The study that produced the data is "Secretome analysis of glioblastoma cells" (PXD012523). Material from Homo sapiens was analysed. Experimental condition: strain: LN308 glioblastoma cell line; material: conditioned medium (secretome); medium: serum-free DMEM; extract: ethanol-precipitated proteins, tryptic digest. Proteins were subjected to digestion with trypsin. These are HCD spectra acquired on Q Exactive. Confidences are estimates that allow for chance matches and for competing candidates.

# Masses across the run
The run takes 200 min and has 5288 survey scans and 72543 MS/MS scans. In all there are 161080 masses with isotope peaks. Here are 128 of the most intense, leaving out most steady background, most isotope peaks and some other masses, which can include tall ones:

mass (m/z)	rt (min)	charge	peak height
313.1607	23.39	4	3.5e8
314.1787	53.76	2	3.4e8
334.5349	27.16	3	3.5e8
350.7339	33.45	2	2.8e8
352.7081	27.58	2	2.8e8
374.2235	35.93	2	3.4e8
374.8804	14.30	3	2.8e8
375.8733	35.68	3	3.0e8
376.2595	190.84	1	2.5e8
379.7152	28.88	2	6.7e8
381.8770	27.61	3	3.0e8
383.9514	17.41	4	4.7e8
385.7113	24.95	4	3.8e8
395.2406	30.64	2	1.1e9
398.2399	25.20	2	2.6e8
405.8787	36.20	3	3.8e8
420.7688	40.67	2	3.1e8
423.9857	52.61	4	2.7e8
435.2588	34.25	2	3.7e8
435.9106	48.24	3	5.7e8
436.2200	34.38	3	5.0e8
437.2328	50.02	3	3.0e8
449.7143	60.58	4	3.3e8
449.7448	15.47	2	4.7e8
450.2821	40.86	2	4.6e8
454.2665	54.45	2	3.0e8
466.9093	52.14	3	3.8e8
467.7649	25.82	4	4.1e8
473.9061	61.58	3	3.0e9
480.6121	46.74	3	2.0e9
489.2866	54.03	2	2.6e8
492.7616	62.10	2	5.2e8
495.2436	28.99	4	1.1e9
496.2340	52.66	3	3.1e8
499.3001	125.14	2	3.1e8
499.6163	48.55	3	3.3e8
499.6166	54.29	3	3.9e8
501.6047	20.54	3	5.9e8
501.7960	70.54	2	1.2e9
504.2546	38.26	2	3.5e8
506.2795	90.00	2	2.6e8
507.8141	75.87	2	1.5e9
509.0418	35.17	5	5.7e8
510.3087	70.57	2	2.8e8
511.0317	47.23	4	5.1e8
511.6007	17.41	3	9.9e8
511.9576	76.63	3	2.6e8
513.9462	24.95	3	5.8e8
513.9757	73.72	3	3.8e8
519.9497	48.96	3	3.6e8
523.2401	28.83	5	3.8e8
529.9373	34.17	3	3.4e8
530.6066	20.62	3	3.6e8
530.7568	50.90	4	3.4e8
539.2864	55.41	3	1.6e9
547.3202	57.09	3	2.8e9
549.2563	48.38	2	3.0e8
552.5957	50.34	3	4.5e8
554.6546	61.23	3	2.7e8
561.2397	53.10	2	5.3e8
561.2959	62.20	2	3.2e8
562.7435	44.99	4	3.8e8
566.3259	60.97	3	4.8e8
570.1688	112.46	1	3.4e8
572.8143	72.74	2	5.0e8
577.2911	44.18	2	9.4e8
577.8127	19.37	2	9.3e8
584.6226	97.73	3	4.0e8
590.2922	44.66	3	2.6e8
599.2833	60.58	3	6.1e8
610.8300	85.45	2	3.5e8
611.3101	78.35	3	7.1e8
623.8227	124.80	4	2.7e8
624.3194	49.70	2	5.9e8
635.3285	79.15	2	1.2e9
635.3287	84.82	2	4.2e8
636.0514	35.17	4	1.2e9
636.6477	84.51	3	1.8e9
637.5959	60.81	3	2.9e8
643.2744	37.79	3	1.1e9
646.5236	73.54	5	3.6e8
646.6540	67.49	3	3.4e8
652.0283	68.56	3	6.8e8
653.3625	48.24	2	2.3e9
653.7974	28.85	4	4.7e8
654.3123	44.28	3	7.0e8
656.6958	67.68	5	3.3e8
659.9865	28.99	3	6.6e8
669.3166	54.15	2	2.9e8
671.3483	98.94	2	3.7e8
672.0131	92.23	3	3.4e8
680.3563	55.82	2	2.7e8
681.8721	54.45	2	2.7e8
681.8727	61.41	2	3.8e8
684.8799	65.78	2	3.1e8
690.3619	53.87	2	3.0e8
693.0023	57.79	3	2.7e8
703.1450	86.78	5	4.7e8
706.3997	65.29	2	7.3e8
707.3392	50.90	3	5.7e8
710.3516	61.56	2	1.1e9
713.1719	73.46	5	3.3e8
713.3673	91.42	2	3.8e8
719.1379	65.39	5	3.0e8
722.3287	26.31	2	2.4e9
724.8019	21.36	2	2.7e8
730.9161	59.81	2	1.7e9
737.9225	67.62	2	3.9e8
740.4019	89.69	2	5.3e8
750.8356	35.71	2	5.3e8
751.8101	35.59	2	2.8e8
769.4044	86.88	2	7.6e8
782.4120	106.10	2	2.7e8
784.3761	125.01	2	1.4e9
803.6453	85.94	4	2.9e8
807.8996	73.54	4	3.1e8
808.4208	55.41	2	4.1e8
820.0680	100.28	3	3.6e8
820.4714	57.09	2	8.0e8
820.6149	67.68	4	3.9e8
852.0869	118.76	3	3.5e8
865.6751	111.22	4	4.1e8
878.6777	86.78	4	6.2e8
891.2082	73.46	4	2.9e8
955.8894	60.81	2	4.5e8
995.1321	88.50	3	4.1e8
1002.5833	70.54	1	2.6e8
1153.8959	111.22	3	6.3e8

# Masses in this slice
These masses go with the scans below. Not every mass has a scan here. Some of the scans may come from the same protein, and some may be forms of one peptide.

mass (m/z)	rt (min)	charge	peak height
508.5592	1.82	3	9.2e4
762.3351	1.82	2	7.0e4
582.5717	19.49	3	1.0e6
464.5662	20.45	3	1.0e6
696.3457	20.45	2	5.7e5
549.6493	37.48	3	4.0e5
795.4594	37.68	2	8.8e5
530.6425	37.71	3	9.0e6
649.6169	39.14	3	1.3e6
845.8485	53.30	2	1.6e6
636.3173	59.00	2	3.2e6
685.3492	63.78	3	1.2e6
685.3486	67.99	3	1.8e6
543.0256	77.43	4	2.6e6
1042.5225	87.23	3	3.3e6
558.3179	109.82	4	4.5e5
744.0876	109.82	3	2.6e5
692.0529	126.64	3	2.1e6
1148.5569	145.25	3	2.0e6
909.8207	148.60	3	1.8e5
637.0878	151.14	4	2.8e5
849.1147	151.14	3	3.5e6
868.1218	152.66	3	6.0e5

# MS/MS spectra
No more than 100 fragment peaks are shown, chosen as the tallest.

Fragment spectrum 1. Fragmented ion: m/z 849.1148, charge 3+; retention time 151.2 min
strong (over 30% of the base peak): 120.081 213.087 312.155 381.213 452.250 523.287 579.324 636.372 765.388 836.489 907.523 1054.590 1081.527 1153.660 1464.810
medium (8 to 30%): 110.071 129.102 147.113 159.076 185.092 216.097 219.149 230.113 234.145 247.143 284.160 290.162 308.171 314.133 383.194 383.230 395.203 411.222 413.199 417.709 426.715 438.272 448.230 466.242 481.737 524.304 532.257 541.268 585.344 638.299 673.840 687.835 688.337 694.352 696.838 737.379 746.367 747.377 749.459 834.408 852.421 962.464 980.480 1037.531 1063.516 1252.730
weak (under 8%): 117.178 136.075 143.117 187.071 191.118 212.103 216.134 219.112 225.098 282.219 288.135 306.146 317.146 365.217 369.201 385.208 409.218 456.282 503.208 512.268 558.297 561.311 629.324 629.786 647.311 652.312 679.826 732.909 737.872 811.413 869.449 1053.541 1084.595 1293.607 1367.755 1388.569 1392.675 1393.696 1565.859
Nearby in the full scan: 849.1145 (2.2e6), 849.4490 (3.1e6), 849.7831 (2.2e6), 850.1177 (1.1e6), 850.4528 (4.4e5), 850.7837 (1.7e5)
Proposed sequence: GIHSAIDASQTPDVVFASILAAFSK (confidence 0.99)
Source protein: Adenylate kinase 2, mitochondrial (AK2, P54819)
Interpreted peaks:
y1	147.113
y2	234.145
y3	381.213
y4	452.250
y5	523.287
y6	636.372
y7	749.459
y8	836.489
y9	907.523
y10	1054.590
y11	1153.660
y12	1252.730
y13	1367.755
y14	1464.810
y14^2	732.909
y15	1565.859
b3	308.171
b4	395.203
b5	466.242
b6	579.324
b7	694.352
b8	765.388
b8^2	383.194
b9	852.421
b9^2	426.715
b10	980.480
b11	1081.527
b11^2	541.268
b13	1293.607
b13^2	647.311
b14	1392.675
b14^2	696.838
y1-H2O	129.102
y2-H2O	216.134
b5-H2O	448.230
b6-H2O	561.311
b8-H2O	747.377
b9-H2O	834.408
b9-H2O^2	417.709
b10-H2O	962.464
b10-H2O^2	481.737
b11-H2O	1063.516
b11-H2O^2	532.257
b13-H2O^2	638.299
b14-H2O^2	687.835
a2	143.117
int. SA	159.076
int. PD-CO	185.092
int. DA	187.071
int. FA-CO	191.118
int. QT-H2O	212.103
int. PD	213.087
int. SQ	216.097
int. FA	219.112
int. VF-CO	219.149
int. HS	225.098
int. QT	230.113
int. VF	247.143
int. FAS-H2O	288.135
int. FAS	306.146
int. PDV	312.155
int. TPD	314.133
int. SQT	317.146
int. IHSA	409.218
int. PDVV	411.222
imm. H	110.071
imm. F	120.081
b14-H2O^2 13C	688.337

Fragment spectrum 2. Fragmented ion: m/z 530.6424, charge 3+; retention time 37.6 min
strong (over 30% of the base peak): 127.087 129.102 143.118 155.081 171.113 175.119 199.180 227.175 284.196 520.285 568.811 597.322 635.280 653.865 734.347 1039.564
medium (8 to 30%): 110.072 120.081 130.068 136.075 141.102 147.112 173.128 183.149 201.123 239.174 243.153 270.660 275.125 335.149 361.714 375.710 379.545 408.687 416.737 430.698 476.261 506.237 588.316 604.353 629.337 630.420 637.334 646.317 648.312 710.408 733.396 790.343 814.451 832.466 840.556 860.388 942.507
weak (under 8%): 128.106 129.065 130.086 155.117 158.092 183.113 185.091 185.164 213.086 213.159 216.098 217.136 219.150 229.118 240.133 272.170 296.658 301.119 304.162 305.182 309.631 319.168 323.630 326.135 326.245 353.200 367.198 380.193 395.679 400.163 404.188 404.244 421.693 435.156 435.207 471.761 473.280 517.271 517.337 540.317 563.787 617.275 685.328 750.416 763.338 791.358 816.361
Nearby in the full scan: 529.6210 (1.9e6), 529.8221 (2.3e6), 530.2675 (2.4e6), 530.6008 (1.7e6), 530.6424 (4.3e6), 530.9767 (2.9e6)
Proposed sequence: AVLLGPPGAGKGTQAPR (confidence 0.99)
Source protein: Adenylate kinase 2, mitochondrial (AK2, P54819)
Interpreted peaks:
y1	175.119
y2	272.170
y6	629.337
y8	814.451
y10	942.507
y10^2	471.761
y11	1039.564
y11^2	520.285
y12^2	568.811
y13^2	597.322
y14^2	653.865
y15^2	710.408
b2	171.113
b3	284.196
y1-NH3	158.092
y13-H2O^2	588.316
a2	143.118
int. VLL	326.245
int. PPGAG	380.193

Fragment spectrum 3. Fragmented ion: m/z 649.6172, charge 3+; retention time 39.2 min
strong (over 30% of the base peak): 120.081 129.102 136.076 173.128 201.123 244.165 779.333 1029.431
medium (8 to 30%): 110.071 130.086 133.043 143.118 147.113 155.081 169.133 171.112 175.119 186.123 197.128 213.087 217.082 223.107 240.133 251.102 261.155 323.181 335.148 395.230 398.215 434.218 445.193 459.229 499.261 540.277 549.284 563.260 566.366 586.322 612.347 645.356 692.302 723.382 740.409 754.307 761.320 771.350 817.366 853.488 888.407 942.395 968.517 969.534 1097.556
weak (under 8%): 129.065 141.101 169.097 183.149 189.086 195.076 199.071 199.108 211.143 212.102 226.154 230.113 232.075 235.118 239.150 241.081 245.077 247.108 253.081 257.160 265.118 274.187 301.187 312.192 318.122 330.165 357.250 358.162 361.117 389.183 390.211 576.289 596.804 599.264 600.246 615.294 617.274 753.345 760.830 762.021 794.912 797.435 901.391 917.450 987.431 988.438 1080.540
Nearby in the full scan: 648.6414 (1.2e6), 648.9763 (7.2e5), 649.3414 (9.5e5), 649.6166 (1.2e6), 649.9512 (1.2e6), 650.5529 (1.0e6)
Proposed sequence: QKAC(+57.02)EPGFSYSEEVC(+57.02)R (confidence 0.99)
Source protein: Vascular endothelial growth factor C (VEGFC, P49767)
Interpreted peaks:
y1	175.119
y2	335.148
y3	434.218
y4	563.260
y5	692.302
y6	779.333
y7	942.395
y8	1029.431
b2	257.160
b5	617.274
b7	771.350
y2-NH3	318.122
y6-H2O	761.320
b2-H2O	239.150
b2-NH3	240.133
b2-H2O^2	120.081
b5-H2O	599.264
b5-NH3	600.246
b8-NH3	901.391
b9-H2O	987.431
int. EEV	358.162
int. AC(+57.02)E	361.117
int. PGFS	389.183
int. SEEV	445.193
imm. C(cam)	133.043
imm. Y	136.076
b9-H2O 13C	988.438

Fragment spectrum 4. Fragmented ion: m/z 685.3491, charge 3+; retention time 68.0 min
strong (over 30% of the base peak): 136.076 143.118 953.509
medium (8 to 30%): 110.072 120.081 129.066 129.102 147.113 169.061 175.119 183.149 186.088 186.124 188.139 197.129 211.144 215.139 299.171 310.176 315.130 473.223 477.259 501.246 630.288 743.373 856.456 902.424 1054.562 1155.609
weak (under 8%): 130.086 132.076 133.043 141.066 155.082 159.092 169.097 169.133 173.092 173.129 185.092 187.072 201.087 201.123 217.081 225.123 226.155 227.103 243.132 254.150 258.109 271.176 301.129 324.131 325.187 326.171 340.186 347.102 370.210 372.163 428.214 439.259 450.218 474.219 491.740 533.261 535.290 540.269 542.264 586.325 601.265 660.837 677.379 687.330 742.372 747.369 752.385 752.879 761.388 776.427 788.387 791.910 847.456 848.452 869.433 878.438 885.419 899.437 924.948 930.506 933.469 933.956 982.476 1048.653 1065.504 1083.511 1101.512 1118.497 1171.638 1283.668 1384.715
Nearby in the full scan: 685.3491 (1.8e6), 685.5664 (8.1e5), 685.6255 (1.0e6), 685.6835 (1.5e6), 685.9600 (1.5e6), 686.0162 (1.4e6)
Proposed sequence: (+57.02)-LQAYHTQTTPLIEYYR (confidence 0.70)
Source protein: Adenylate kinase 2, mitochondrial (AK2, P54819), if the peptide is right
Interpreted peaks:
y1	175.119
y3	501.246
y4	630.288
y5	743.373
y6	856.456
y7	953.509
y7^2	477.259
y8	1054.562
y9	1155.609
y10	1283.668
y11	1384.715
y12^2	761.388
y14^2	878.438
b2	299.171
b3	370.210
b7	899.437
b7^2	450.218
y12-H2O^2	752.385
y12-NH3^2	752.879
y14-H2O^2	869.433
y15-H2O^2	933.469
y15-NH3^2	933.956
b8-H2O	982.476
b8-H2O^2	491.740
b9-H2O^2	542.264
a1	143.118
a2	271.176
int. PL-CO	183.149
int. PL	211.144
int. IE-CO	215.139
int. IE-H2O	225.123
int. IE	243.132
int. YH	301.129
int. QTTP	428.214
imm. H	110.072
imm. Y	136.076

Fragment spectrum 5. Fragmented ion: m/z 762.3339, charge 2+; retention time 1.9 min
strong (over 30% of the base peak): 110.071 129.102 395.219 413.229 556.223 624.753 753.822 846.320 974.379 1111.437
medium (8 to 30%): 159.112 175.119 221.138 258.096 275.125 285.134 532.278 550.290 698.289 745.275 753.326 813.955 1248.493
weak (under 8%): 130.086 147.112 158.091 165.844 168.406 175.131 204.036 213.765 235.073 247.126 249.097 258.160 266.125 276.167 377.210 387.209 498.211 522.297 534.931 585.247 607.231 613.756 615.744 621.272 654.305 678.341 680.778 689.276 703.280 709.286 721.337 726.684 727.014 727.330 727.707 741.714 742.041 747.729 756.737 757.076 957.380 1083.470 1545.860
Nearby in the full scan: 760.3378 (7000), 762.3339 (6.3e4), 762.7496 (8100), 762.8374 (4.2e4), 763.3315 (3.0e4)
Proposed sequence: KFHHQTC(+57.02)SC(+57.02)YR (confidence 0.99)
Source protein: Vascular endothelial growth factor C (VEGFC, P49767)
Interpreted peaks:
y1	175.119
y3	498.211
y4	585.247
y5	745.275
y6	846.320
y7	974.379
y8	1111.437
y8^2	556.223
y9	1248.493
y9^2	624.753
y10^2	698.289
b2	276.167
b3	413.229
b4	550.290
b5	678.341
y1-NH3	158.091
y9-H2O^2	615.744
y10-H2O^2	689.276
b2-H2O	258.160
b3-H2O	395.219
b4-H2O	532.278
a4	522.297
precursor-H2O^2	753.326
precursor-NH3^2	753.822
int. HQ	266.125
int. HH	275.125
int. FH	285.134
imm. H	110.071

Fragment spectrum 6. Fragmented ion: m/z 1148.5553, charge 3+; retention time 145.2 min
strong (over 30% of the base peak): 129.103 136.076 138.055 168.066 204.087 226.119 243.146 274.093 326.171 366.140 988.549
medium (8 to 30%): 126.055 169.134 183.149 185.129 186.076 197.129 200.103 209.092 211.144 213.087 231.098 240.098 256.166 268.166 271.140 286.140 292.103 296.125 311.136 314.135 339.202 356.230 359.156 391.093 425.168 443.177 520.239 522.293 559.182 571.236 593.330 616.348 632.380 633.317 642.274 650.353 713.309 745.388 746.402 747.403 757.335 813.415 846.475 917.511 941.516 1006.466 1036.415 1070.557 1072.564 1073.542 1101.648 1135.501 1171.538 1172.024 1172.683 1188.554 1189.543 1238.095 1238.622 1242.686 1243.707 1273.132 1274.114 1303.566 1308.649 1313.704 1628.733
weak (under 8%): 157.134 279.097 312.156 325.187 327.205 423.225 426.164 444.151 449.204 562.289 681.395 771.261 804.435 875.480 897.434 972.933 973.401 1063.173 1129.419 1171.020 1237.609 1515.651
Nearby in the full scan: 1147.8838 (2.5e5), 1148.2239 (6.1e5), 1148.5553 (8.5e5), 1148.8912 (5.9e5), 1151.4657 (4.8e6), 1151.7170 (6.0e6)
Proposed sequence: unassigned

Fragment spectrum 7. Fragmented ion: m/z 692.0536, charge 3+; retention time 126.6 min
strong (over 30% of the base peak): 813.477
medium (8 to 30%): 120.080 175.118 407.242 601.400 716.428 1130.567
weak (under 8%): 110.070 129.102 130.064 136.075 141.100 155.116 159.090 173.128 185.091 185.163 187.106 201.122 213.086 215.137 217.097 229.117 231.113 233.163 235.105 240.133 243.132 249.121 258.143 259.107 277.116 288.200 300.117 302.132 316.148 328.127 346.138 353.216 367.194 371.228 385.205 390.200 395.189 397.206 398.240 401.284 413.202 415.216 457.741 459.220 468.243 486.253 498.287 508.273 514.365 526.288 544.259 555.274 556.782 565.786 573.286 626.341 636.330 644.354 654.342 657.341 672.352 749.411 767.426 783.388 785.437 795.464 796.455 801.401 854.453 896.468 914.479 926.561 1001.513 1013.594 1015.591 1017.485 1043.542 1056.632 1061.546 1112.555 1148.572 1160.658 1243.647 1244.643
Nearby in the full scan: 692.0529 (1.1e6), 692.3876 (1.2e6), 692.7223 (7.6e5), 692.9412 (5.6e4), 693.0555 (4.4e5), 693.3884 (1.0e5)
Proposed sequence: EKLDSVIEFSIPDSLLIR (confidence 0.99)
Source protein: Adenylate kinase 2, mitochondrial (AK2, P54819)
Interpreted peaks:
y1	175.118
y2	288.200
y3	401.284
y4	514.365
y5	601.400
y6	716.428
y7	813.477
y7^2	407.242
y8	926.561
y9	1013.594
y10	1160.658
b2	258.143
b3	371.228
b4	486.253
b5	573.286
b6	672.352
b7	785.437
b8	914.479
b8^2	457.741
b9	1061.546
b10	1148.572
y7-H2O	795.464
y7-NH3	796.455
y7-H2O^2	398.240
b2-H2O	240.133
b3-H2O	353.216
b4-H2O	468.243
b5-H2O	555.274
b6-H2O	654.342
b7-H2O	767.426
b8-H2O	896.468
b9-H2O	1043.542
b10-H2O	1130.567
b10-H2O^2	565.786
b11-H2O	1243.647
b11-NH3	1244.643
a6	644.354
int. SI-CO	173.128
int. PD-CO	185.091
int. SV	187.106
int. SI	201.122
int. PD	213.086
int. IE-CO	215.137
int. FS-H2O	217.097
int. LD	229.117
int. FS	235.105
int. IE	243.132
int. EF-CO	249.121
int. EF-H2O	259.107
int. EF	277.116
int. PDS	300.117
int. DSV	302.132
int. LDS	316.148
int. IEF	390.200
int. SIPD	413.202
int. LDSV	415.216
imm. F	120.080

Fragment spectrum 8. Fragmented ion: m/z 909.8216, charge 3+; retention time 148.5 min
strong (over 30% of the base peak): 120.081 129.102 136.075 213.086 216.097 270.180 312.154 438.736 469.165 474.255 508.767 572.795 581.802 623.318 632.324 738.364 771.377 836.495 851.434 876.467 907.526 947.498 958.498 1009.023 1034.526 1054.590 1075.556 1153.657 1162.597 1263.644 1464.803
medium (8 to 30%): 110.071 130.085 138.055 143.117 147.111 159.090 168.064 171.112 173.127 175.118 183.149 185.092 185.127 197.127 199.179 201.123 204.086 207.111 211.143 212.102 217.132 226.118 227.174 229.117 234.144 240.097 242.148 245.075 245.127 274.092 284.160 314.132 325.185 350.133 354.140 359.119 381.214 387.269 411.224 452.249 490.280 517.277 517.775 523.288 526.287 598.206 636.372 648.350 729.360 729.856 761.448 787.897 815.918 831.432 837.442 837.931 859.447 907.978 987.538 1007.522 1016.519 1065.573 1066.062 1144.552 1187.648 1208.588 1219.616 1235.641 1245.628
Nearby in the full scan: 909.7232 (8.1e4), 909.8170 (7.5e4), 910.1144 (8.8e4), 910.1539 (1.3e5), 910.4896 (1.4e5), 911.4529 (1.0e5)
Relative to scan 1, the neutral mass is about 182.12 Da heavier. The peaks in common include that scan's y4, y5, y6, y8, y9, y10, y11 and y14. Shifted by that mass: that scan's b3 to 490.280 (b4 here), b5 to 648.350 (b6 here), b6 to 761.448 (b7 here), b7 to 876.467 (b8 here), b8 to 947.498 (b9 here).
Proposed sequence: (+26.02)-RGIHSAIDASQTPDVVFASILAAFSK (confidence 0.60)
Source protein: Adenylate kinase 2, mitochondrial (AK2, P54819), if the peptide is right
Interpreted peaks:
y1	147.111
y2	234.144
y3	381.214
y4	452.249
y5	523.288
y6	636.372
y8	836.495
y9	907.526
y10	1054.590
y11	1153.657
y14	1464.803
b4	490.280
b6	648.350
b7	761.448
b8	876.467
b8^2	438.736
b9	947.498
b9^2	474.255
b10	1034.526
b10^2	517.775
b11	1162.597
b11^2	581.802
b12	1263.644
b12^2	632.324
b14^2	738.364
b15^2	787.897
b16^2	837.442
y1-H2O	129.102
y1-NH3	130.085
y24-H2O^2	1235.641
b8-NH3	859.447
b10-H2O	1016.519
b10-H2O^2	508.767
b11-H2O^2	572.795
b12-H2O	1245.628
b12-H2O^2	623.318
b14-H2O^2	729.360
b14-NH3^2	729.856
int. GI-CO	143.117
int. GI	171.112
int. SI-CO	173.127
int. PD-CO	185.092
int. AI	185.127
int. IL-CO	199.179
int. SI	201.123
int. PD	213.086
int. SQ	216.097
int. IL	227.174
int. ID	229.117
int. PDV	312.154
int. TPD	314.132
int. PDVV	411.224
imm. H	110.071
imm. F	120.081

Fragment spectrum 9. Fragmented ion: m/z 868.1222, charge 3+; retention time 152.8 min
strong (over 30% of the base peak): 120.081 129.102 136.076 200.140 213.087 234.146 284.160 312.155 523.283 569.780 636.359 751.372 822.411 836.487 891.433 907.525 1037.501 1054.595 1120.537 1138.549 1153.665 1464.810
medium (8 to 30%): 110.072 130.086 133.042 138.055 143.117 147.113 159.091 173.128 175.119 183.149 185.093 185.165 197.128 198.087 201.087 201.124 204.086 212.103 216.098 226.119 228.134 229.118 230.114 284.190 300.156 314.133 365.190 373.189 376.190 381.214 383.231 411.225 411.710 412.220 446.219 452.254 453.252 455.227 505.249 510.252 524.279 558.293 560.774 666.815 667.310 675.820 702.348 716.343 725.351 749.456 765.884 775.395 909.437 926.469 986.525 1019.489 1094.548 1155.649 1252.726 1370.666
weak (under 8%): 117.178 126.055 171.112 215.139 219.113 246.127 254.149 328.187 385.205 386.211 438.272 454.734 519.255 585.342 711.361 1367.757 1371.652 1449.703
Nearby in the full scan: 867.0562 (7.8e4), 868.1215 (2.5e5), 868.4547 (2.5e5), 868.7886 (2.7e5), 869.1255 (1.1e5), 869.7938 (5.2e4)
Against scan 1, the neutral mass is about 57.02 Da heavier. Shared peaks include scan 1's y7, y8, y9, y10, y11, y12, y13 and y14. Shifted by that mass, divided by the ion's charge: that scan's b3 to 365.190, b7 to 751.372, b8 to 822.411, b8^2 to 411.710, b9 to 909.437.
Proposed sequence: GIH(+57.02)SAIDASQTPDVVFASILAAFSK (confidence 0.55); or (+57.02)-GIHSAIDASQTPDVVFASILAAFSK (confidence 0.15)
The peaks do not settle the modification site.
Source protein: Adenylate kinase 2, mitochondrial (AK2, P54819), if the peptide is right
Interpreted peaks, taking the likeliest candidate:
y1	147.113
y2	234.146
y3	381.214
y4	452.254
y5	523.283
y7	749.456
y8	836.487
y9	907.525
y10	1054.595
y11	1153.665
y12	1252.726
y13	1367.757
y14	1464.810
b2	171.112
b3	365.190
b7	751.372
b7^2	376.190
b8	822.411
b8^2	411.710
b9	909.437
b9^2	455.227
b10	1037.501
b10^2	519.255
b11	1138.549
b11^2	569.780
b13^2	675.820
b14	1449.703
b14^2	725.351
y1-H2O	129.102
y1-NH3	130.086
b5-H2O	505.249
b9-H2O	891.433
b9-H2O^2	446.219
b10-H2O	1019.489
b10-H2O^2	510.252
b11-H2O	1120.537
b11-H2O^2	560.774
b13-H2O^2	666.815
b13-NH3^2	667.310
b14-H2O^2	716.343
b15-H2O^2	765.884
a2	143.117
int. SI-CO	173.128
int. PD-CO	185.093
int. SQ-H2O	198.087
int. SI	201.124
int. QT-H2O	212.103
int. PD	213.087
int. SQ	216.098
int. FA	219.113
int. ID	229.118
int. QT	230.114
int. AID	300.156
int. PDV	312.155
int. TPD	314.133
int. PDVV	411.225
int. PDVVF	558.293
imm. H	110.072
imm. F	120.081

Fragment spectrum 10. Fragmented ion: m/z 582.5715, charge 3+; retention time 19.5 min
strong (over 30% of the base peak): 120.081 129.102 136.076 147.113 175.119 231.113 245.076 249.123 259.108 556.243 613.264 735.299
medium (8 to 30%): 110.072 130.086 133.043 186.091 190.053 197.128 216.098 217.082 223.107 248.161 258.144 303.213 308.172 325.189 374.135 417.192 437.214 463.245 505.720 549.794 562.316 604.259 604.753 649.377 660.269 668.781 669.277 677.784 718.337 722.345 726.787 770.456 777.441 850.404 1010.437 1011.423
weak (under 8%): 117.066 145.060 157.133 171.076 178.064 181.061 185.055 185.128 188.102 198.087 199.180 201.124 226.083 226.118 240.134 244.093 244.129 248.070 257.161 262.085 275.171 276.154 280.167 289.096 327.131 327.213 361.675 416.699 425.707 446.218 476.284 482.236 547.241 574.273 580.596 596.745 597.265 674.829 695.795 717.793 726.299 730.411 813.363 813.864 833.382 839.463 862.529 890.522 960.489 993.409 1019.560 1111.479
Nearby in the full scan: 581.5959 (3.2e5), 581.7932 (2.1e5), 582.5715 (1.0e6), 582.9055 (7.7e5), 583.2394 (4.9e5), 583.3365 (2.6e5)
Proposed sequence: EFDENTC(+57.02)QC(+57.02)VC(+57.02)KR (confidence 0.99)
Source protein: Vascular endothelial growth factor C (VEGFC, P49767)
Interpreted peaks:
y1	175.119
y2	303.213
y3	463.245
y4	562.316
y5	722.345
y5^2	361.675
y6	850.404
y6^2	425.707
y7	1010.437
y7^2	505.720
y8	1111.479
y8^2	556.243
y9^2	613.264
y10^2	677.784
y11^2	735.299
y3-NH3	446.218
y6-NH3	833.382
y6-NH3^2	417.192
y7-NH3	993.409
y8-H2O^2	547.241
y9-H2O^2	604.259
y9-NH3^2	604.753
y10-H2O^2	668.781
y10-NH3^2	669.277
y11-H2O^2	726.299
y11-NH3^2	726.787
b2-H2O	259.108
b3-H2O	374.135
a2	249.123
int. NT-CO	188.102
int. NT-H2O	198.087
int. NT	216.098
int. DE-CO	217.082
int. EN-H2O	226.083
int. EN	244.093
int. DE	245.076
int. TC(+57.02)	262.085
int. C(+57.02)Q	289.096
imm. F	120.081
imm. C(cam)	133.043

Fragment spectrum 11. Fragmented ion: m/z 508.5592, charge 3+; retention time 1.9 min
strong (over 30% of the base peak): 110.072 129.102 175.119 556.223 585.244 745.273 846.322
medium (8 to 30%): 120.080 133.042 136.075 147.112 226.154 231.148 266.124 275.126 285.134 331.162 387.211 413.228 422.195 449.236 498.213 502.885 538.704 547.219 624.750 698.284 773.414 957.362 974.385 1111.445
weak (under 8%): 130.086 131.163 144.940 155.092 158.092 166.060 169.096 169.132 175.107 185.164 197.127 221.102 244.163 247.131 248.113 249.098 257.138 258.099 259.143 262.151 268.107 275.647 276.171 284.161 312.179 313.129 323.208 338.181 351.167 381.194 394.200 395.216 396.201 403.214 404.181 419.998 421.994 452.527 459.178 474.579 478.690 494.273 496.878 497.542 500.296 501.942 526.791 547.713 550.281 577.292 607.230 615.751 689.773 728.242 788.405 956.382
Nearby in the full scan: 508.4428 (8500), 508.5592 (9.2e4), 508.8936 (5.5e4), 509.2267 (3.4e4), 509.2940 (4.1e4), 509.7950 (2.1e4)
The same neutral mass as scan 5, in a different charge state and at about the same time. The peaks in common include scan 5's y4, y5, y6, y7, y8, y8^2, y9^2 and y10^2.
Proposed sequence: KFHHQTC(+57.02)SC(+57.02)YR (confidence 0.99)
Source protein: Vascular endothelial growth factor C (VEGFC, P49767)
Interpreted peaks:
y1	175.119
y2	338.181
y3	498.213
y4	585.244
y5	745.273
y6	846.322
y7	974.385
y8	1111.445
y8^2	556.223
y9^2	624.750
y10^2	698.284
b2	276.171
b3	413.228
b4	550.281
b4^2	275.647
y1-NH3	158.092
y5-NH3	728.242
y7-H2O	956.382
y7-NH3	957.362
y7-H2O^2	478.690
y8-H2O^2	547.219
y8-NH3^2	547.713
y9-H2O^2	615.751
y10-NH3^2	689.773
b2-NH3	259.143
b3-H2O	395.216
b3-NH3	396.201
b5-NH3^2	331.162
b6-H2O^2	381.194
precursor-NH3^3	502.885
int. HH-CO	247.131
int. FH-CO	257.138
int. HQ	266.124
int. HH	275.126
int. FH	285.134
int. FHH	422.195
imm. H	110.072
imm. F	120.080
imm. C(cam)	133.042
imm. Y	136.075

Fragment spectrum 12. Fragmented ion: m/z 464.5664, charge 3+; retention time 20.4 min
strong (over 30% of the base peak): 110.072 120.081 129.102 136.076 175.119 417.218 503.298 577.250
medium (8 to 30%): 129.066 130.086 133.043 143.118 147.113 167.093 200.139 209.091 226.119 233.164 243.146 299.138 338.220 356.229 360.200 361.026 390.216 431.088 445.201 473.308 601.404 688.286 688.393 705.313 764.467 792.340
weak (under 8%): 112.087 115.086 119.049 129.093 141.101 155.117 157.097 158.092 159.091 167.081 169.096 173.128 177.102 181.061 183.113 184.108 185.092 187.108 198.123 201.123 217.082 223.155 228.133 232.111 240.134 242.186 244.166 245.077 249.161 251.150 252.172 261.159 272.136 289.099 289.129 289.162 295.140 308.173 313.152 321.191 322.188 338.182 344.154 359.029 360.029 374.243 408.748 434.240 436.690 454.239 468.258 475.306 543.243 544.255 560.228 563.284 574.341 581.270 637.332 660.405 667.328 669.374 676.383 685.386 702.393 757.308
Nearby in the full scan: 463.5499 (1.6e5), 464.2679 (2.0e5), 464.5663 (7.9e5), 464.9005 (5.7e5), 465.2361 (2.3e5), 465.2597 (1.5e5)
Proposed sequence: NKLFPSQC(+57.02)GANR (confidence 0.99)
Source protein: Vascular endothelial growth factor C (VEGFC, P49767)
Interpreted peaks:
y1	175.119
y2	289.162
y3	360.200
y4	417.218
y5	577.250
y5^2	289.129
y6	705.313
y7	792.340
y8^2	445.201
b2	243.146
b3	356.229
b4	503.298
y1-NH3	158.092
y2-NH3	272.136
y5-NH3	560.228
y6-NH3	688.286
y8-NH3^2	436.690
b2-NH3	226.119
b3-H2O	338.220
b6-H2O	669.374
a4	475.306
int. PSQ-H2O	295.140
int. PSQ	313.152
imm. R-NH3	112.087
imm. F	120.081
imm. C(cam)	133.043

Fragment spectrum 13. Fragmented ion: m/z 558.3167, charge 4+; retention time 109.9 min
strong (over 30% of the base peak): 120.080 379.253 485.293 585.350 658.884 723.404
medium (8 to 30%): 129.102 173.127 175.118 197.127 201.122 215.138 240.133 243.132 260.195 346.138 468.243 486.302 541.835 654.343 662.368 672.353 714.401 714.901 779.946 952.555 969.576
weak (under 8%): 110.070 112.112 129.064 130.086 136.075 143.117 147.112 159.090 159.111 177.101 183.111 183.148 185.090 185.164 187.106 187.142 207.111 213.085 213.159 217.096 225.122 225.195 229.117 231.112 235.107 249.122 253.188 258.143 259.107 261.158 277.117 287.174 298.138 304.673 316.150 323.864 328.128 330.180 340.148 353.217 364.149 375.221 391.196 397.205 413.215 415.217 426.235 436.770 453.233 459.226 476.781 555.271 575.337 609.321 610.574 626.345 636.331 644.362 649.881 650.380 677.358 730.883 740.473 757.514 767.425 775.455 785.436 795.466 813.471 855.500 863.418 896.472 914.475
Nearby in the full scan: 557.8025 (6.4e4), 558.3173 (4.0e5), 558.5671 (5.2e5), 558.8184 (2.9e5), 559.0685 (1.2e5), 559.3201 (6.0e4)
Compared with scan 7, the neutral mass is about 156.10 Da heavier. The peaks in common include scan 7's b2, b6, b7, b8 and y1. Shifted by that mass, divided by the ion's charge: scan 7's y7 to 969.576 (y8 here), y7^2 to 485.293 (y8^2 here).
Proposed sequence: EKLDSVIEFSIPDSLLIRR (confidence 0.99)
Source protein: Adenylate kinase 2, mitochondrial (AK2, P54819)
Interpreted peaks:
y1	175.118
y6^2	379.253
y7^2	436.770
y8	969.576
y8^2	485.293
y8^3	323.864
y9^2	541.835
y10^2	585.350
y11^2	658.884
y12^2	723.404
y13^2	779.946
b2	258.143
b6	672.353
b7	785.436
b8	914.475
y6-NH3	740.473
y7-NH3	855.500
y8-NH3	952.555
y8-NH3^2	476.781
y11-H2O^2	649.881
y12-H2O^2	714.401
b2-H2O	240.133
b3-H2O	353.217
b4-H2O	468.243
b5-H2O	555.271
b6-H2O	654.343
b7-H2O	767.425
b8-H2O	896.472
a6	644.362
int. SV-CO	159.111
int. SI-CO	173.127
int. SI-H2O	183.111
int. PD-CO	185.090
int. VI-CO	185.164
int. SV	187.106
int. SI	201.122
int. FS-CO	207.111
int. PD	213.085
int. VI	213.159
int. IE-CO	215.138
int. FS-H2O	217.096
int. IE-H2O	225.122
int. LD	229.117
int. FS	235.107
int. IE	243.132
int. EF-CO	249.122
int. EF-H2O	259.107
int. EF	277.117
int. LDS-H2O	298.138
int. LDS	316.150
int. EFS-H2O	346.138
int. EFS	364.149
int. LDSV	415.217
imm. F	120.080
y11-H2O^2 13C	650.380
y12-H2O^2 13C	714.901

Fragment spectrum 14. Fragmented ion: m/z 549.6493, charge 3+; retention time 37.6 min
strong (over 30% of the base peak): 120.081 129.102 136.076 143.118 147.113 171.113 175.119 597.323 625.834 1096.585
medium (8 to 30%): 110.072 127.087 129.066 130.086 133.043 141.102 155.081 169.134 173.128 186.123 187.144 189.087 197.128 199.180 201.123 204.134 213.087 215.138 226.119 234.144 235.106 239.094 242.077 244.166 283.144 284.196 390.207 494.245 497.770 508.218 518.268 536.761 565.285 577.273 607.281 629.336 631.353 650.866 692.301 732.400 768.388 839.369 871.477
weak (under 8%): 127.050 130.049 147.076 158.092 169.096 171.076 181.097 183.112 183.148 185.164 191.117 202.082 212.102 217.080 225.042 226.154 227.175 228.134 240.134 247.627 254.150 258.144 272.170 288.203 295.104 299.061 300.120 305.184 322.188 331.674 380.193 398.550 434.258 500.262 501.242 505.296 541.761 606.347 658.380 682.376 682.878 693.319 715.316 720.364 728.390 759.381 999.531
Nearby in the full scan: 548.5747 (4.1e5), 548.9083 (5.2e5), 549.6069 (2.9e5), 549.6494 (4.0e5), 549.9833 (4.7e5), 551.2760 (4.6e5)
Relative to scan 2, this peptide measures about 57.02 Da heavier. The peaks in common include that scan's b2, b3, y1, y2 and y6. Shifted by that mass, divided by the ion's charge: scan 2's y8 to 871.477, y10 to 999.531, y11 to 1096.585, y12^2 to 597.323, y13^2 to 625.834.
Proposed sequence: AVLLGPPGAGK(+57.02)GTQAPR (confidence 0.70)
Source protein: Adenylate kinase 2, mitochondrial (AK2, P54819), if the peptide is right
Interpreted peaks:
y1	175.119
y2	272.170
y6	629.336
y8	871.477
y10	999.531
y11	1096.585
y12^2	597.323
y13^2	625.834
y14^2	682.376
b2	171.113
b3	284.196
y1-NH3	158.092
a2	143.118
int. PGA	226.119
int. PPGAG	380.193
y14^2 13C	682.878

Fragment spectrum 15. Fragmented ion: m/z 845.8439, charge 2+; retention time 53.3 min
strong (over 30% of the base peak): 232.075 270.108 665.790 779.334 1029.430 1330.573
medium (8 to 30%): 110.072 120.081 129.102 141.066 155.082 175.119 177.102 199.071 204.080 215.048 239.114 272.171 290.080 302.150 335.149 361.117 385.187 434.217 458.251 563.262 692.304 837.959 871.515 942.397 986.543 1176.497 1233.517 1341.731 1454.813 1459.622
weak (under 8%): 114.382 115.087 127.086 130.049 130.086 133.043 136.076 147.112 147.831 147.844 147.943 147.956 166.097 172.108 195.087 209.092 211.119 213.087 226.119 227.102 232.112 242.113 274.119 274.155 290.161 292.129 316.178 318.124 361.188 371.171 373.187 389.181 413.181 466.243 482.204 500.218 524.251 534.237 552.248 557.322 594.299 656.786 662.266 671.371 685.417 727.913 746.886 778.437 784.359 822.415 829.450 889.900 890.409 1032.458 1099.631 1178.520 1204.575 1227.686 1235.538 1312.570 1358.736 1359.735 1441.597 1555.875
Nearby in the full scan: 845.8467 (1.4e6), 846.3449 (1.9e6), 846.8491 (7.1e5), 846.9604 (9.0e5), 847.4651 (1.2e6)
Against scan 3, this peptide measures about 256.16 Da lighter. The peaks in common include scan 3's y1, y2, y3, y4, y5, y6, y7 and y8. Shifted by that mass: scan 3's b5 to 361.117 (b3 here).
Proposed sequence: AC(+57.02)EPGFSYSEEVC(+57.02)R (confidence 0.99)
Source protein: Vascular endothelial growth factor C (VEGFC, P49767)
Interpreted peaks:
y1	175.119
y2	335.149
y3	434.217
y4	563.262
y5	692.304
y6	779.334
y7	942.397
y8	1029.430
y9	1176.497
y10	1233.517
y11	1330.573
y11^2	665.790
y12	1459.622
b2	232.075
b3	361.117
b6	662.266
y2-NH3	318.124
y11-H2O	1312.570
y11-H2O^2	656.786
y12-H2O	1441.597
a2	204.080
int. PG-CO	127.086
int. PG	155.082
int. EP-H2O	209.092
int. EP	227.102
int. GFS-H2O	274.119
int. C(+57.02)E	290.080
int. GFS	292.129
int. PGF	302.150
int. PGFS	389.181
int. PGFSY	552.248
imm. F	120.081
imm. C(cam)	133.043
imm. Y	136.076

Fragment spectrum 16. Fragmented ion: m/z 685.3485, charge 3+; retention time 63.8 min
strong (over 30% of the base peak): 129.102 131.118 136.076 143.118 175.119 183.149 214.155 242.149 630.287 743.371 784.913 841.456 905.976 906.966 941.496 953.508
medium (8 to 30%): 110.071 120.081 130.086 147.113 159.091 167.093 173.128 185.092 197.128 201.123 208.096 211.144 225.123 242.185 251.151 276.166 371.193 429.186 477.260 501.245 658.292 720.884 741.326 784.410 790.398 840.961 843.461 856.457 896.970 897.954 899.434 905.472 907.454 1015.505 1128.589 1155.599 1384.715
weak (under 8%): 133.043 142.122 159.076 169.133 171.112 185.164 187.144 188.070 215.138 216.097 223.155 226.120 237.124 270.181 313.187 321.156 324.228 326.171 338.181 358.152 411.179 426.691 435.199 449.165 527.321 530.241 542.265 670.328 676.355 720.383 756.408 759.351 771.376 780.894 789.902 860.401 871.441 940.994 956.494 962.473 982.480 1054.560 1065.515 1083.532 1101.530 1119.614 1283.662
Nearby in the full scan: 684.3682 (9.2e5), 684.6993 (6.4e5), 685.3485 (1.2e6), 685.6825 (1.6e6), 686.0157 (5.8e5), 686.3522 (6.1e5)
Proposed sequence: LQAYH(+57.02)TQTTPLIEYYR (confidence 0.90)
Source protein: Adenylate kinase 2, mitochondrial (AK2, P54819)
Interpreted peaks:
y1	175.119
y2	338.181
y3	501.245
y4	630.287
y5	743.371
y6	856.457
y7	953.508
y7^2	477.260
y8	1054.560
y9	1155.599
y10	1283.662
y11	1384.715
y12^2	789.902
y13^2	871.441
b2	242.149
b3	313.187
b5	670.328
b6	771.376
b7	899.434
b9	1101.530
y2-NH3	321.156
y12-H2O^2	780.894
y14-H2O^2	897.954
y15-NH3^2	962.473
b2-NH3	225.123
b8-H2O	982.480
b9-H2O	1083.532
b9-H2O^2	542.265
a2	214.155
int. PLI	324.228
int. AYH(+57.02)	429.186
imm. H	110.071
imm. Y	136.076
y12^2 13C	790.398

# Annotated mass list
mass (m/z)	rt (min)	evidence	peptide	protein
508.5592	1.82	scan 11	KFHHQTC(+57.02)SC(+57.02)YR	VEGFC
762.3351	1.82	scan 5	KFHHQTC(+57.02)SC(+57.02)YR	VEGFC
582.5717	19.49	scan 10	EFDENTC(+57.02)QC(+57.02)VC(+57.02)KR	VEGFC
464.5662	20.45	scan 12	NKLFPSQC(+57.02)GANR	VEGFC
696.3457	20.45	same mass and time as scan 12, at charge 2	NKLFPSQC(+57.02)GANR	VEGFC
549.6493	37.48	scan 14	AVLLGPPGAGK(+57.02)GTQAPR (uncertain)	AK2, if the peptide is right
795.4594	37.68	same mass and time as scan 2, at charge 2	AVLLGPPGAGKGTQAPR	AK2
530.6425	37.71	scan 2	AVLLGPPGAGKGTQAPR	AK2
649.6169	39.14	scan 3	QKAC(+57.02)EPGFSYSEEVC(+57.02)R	VEGFC
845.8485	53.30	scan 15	AC(+57.02)EPGFSYSEEVC(+57.02)R	VEGFC
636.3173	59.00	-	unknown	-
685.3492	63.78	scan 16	LQAYH(+57.02)TQTTPLIEYYR	AK2
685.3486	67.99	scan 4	(+57.02)-LQAYHTQTTPLIEYYR (uncertain)	AK2, if the peptide is right
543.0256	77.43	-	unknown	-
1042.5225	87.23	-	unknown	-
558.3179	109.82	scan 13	EKLDSVIEFSIPDSLLIRR	AK2
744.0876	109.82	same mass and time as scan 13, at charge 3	EKLDSVIEFSIPDSLLIRR	AK2
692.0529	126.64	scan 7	EKLDSVIEFSIPDSLLIR	AK2
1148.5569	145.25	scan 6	unknown	-
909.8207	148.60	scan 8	(+26.02)-RGIHSAIDASQTPDVVFASILAAFSK (uncertain)	AK2, if the peptide is right
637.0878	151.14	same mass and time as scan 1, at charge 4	GIHSAIDASQTPDVVFASILAAFSK	AK2
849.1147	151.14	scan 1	GIHSAIDASQTPDVVFASILAAFSK	AK2
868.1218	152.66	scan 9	GIH(+57.02)SAIDASQTPDVVFASILAAFSK (uncertain)	AK2, if the peptide is right

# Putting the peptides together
- Scans 1, 2, 7, 13 and 16: 5 peptides of Adenylate kinase 2, mitochondrial (AK2, P54819). These scans cover residues 18-34, 120-138, 187-202 and 205-229 of its 239 residues. Scans 4, 8, 9 and 14 may belong here too.
- Scans 3, 5, 10, 11, 12 and 15: 5 peptides of Vascular endothelial growth factor C (VEGFC, P49767). These scans cover residues 321-345, 375-385 and 392-407 of its 419 residues.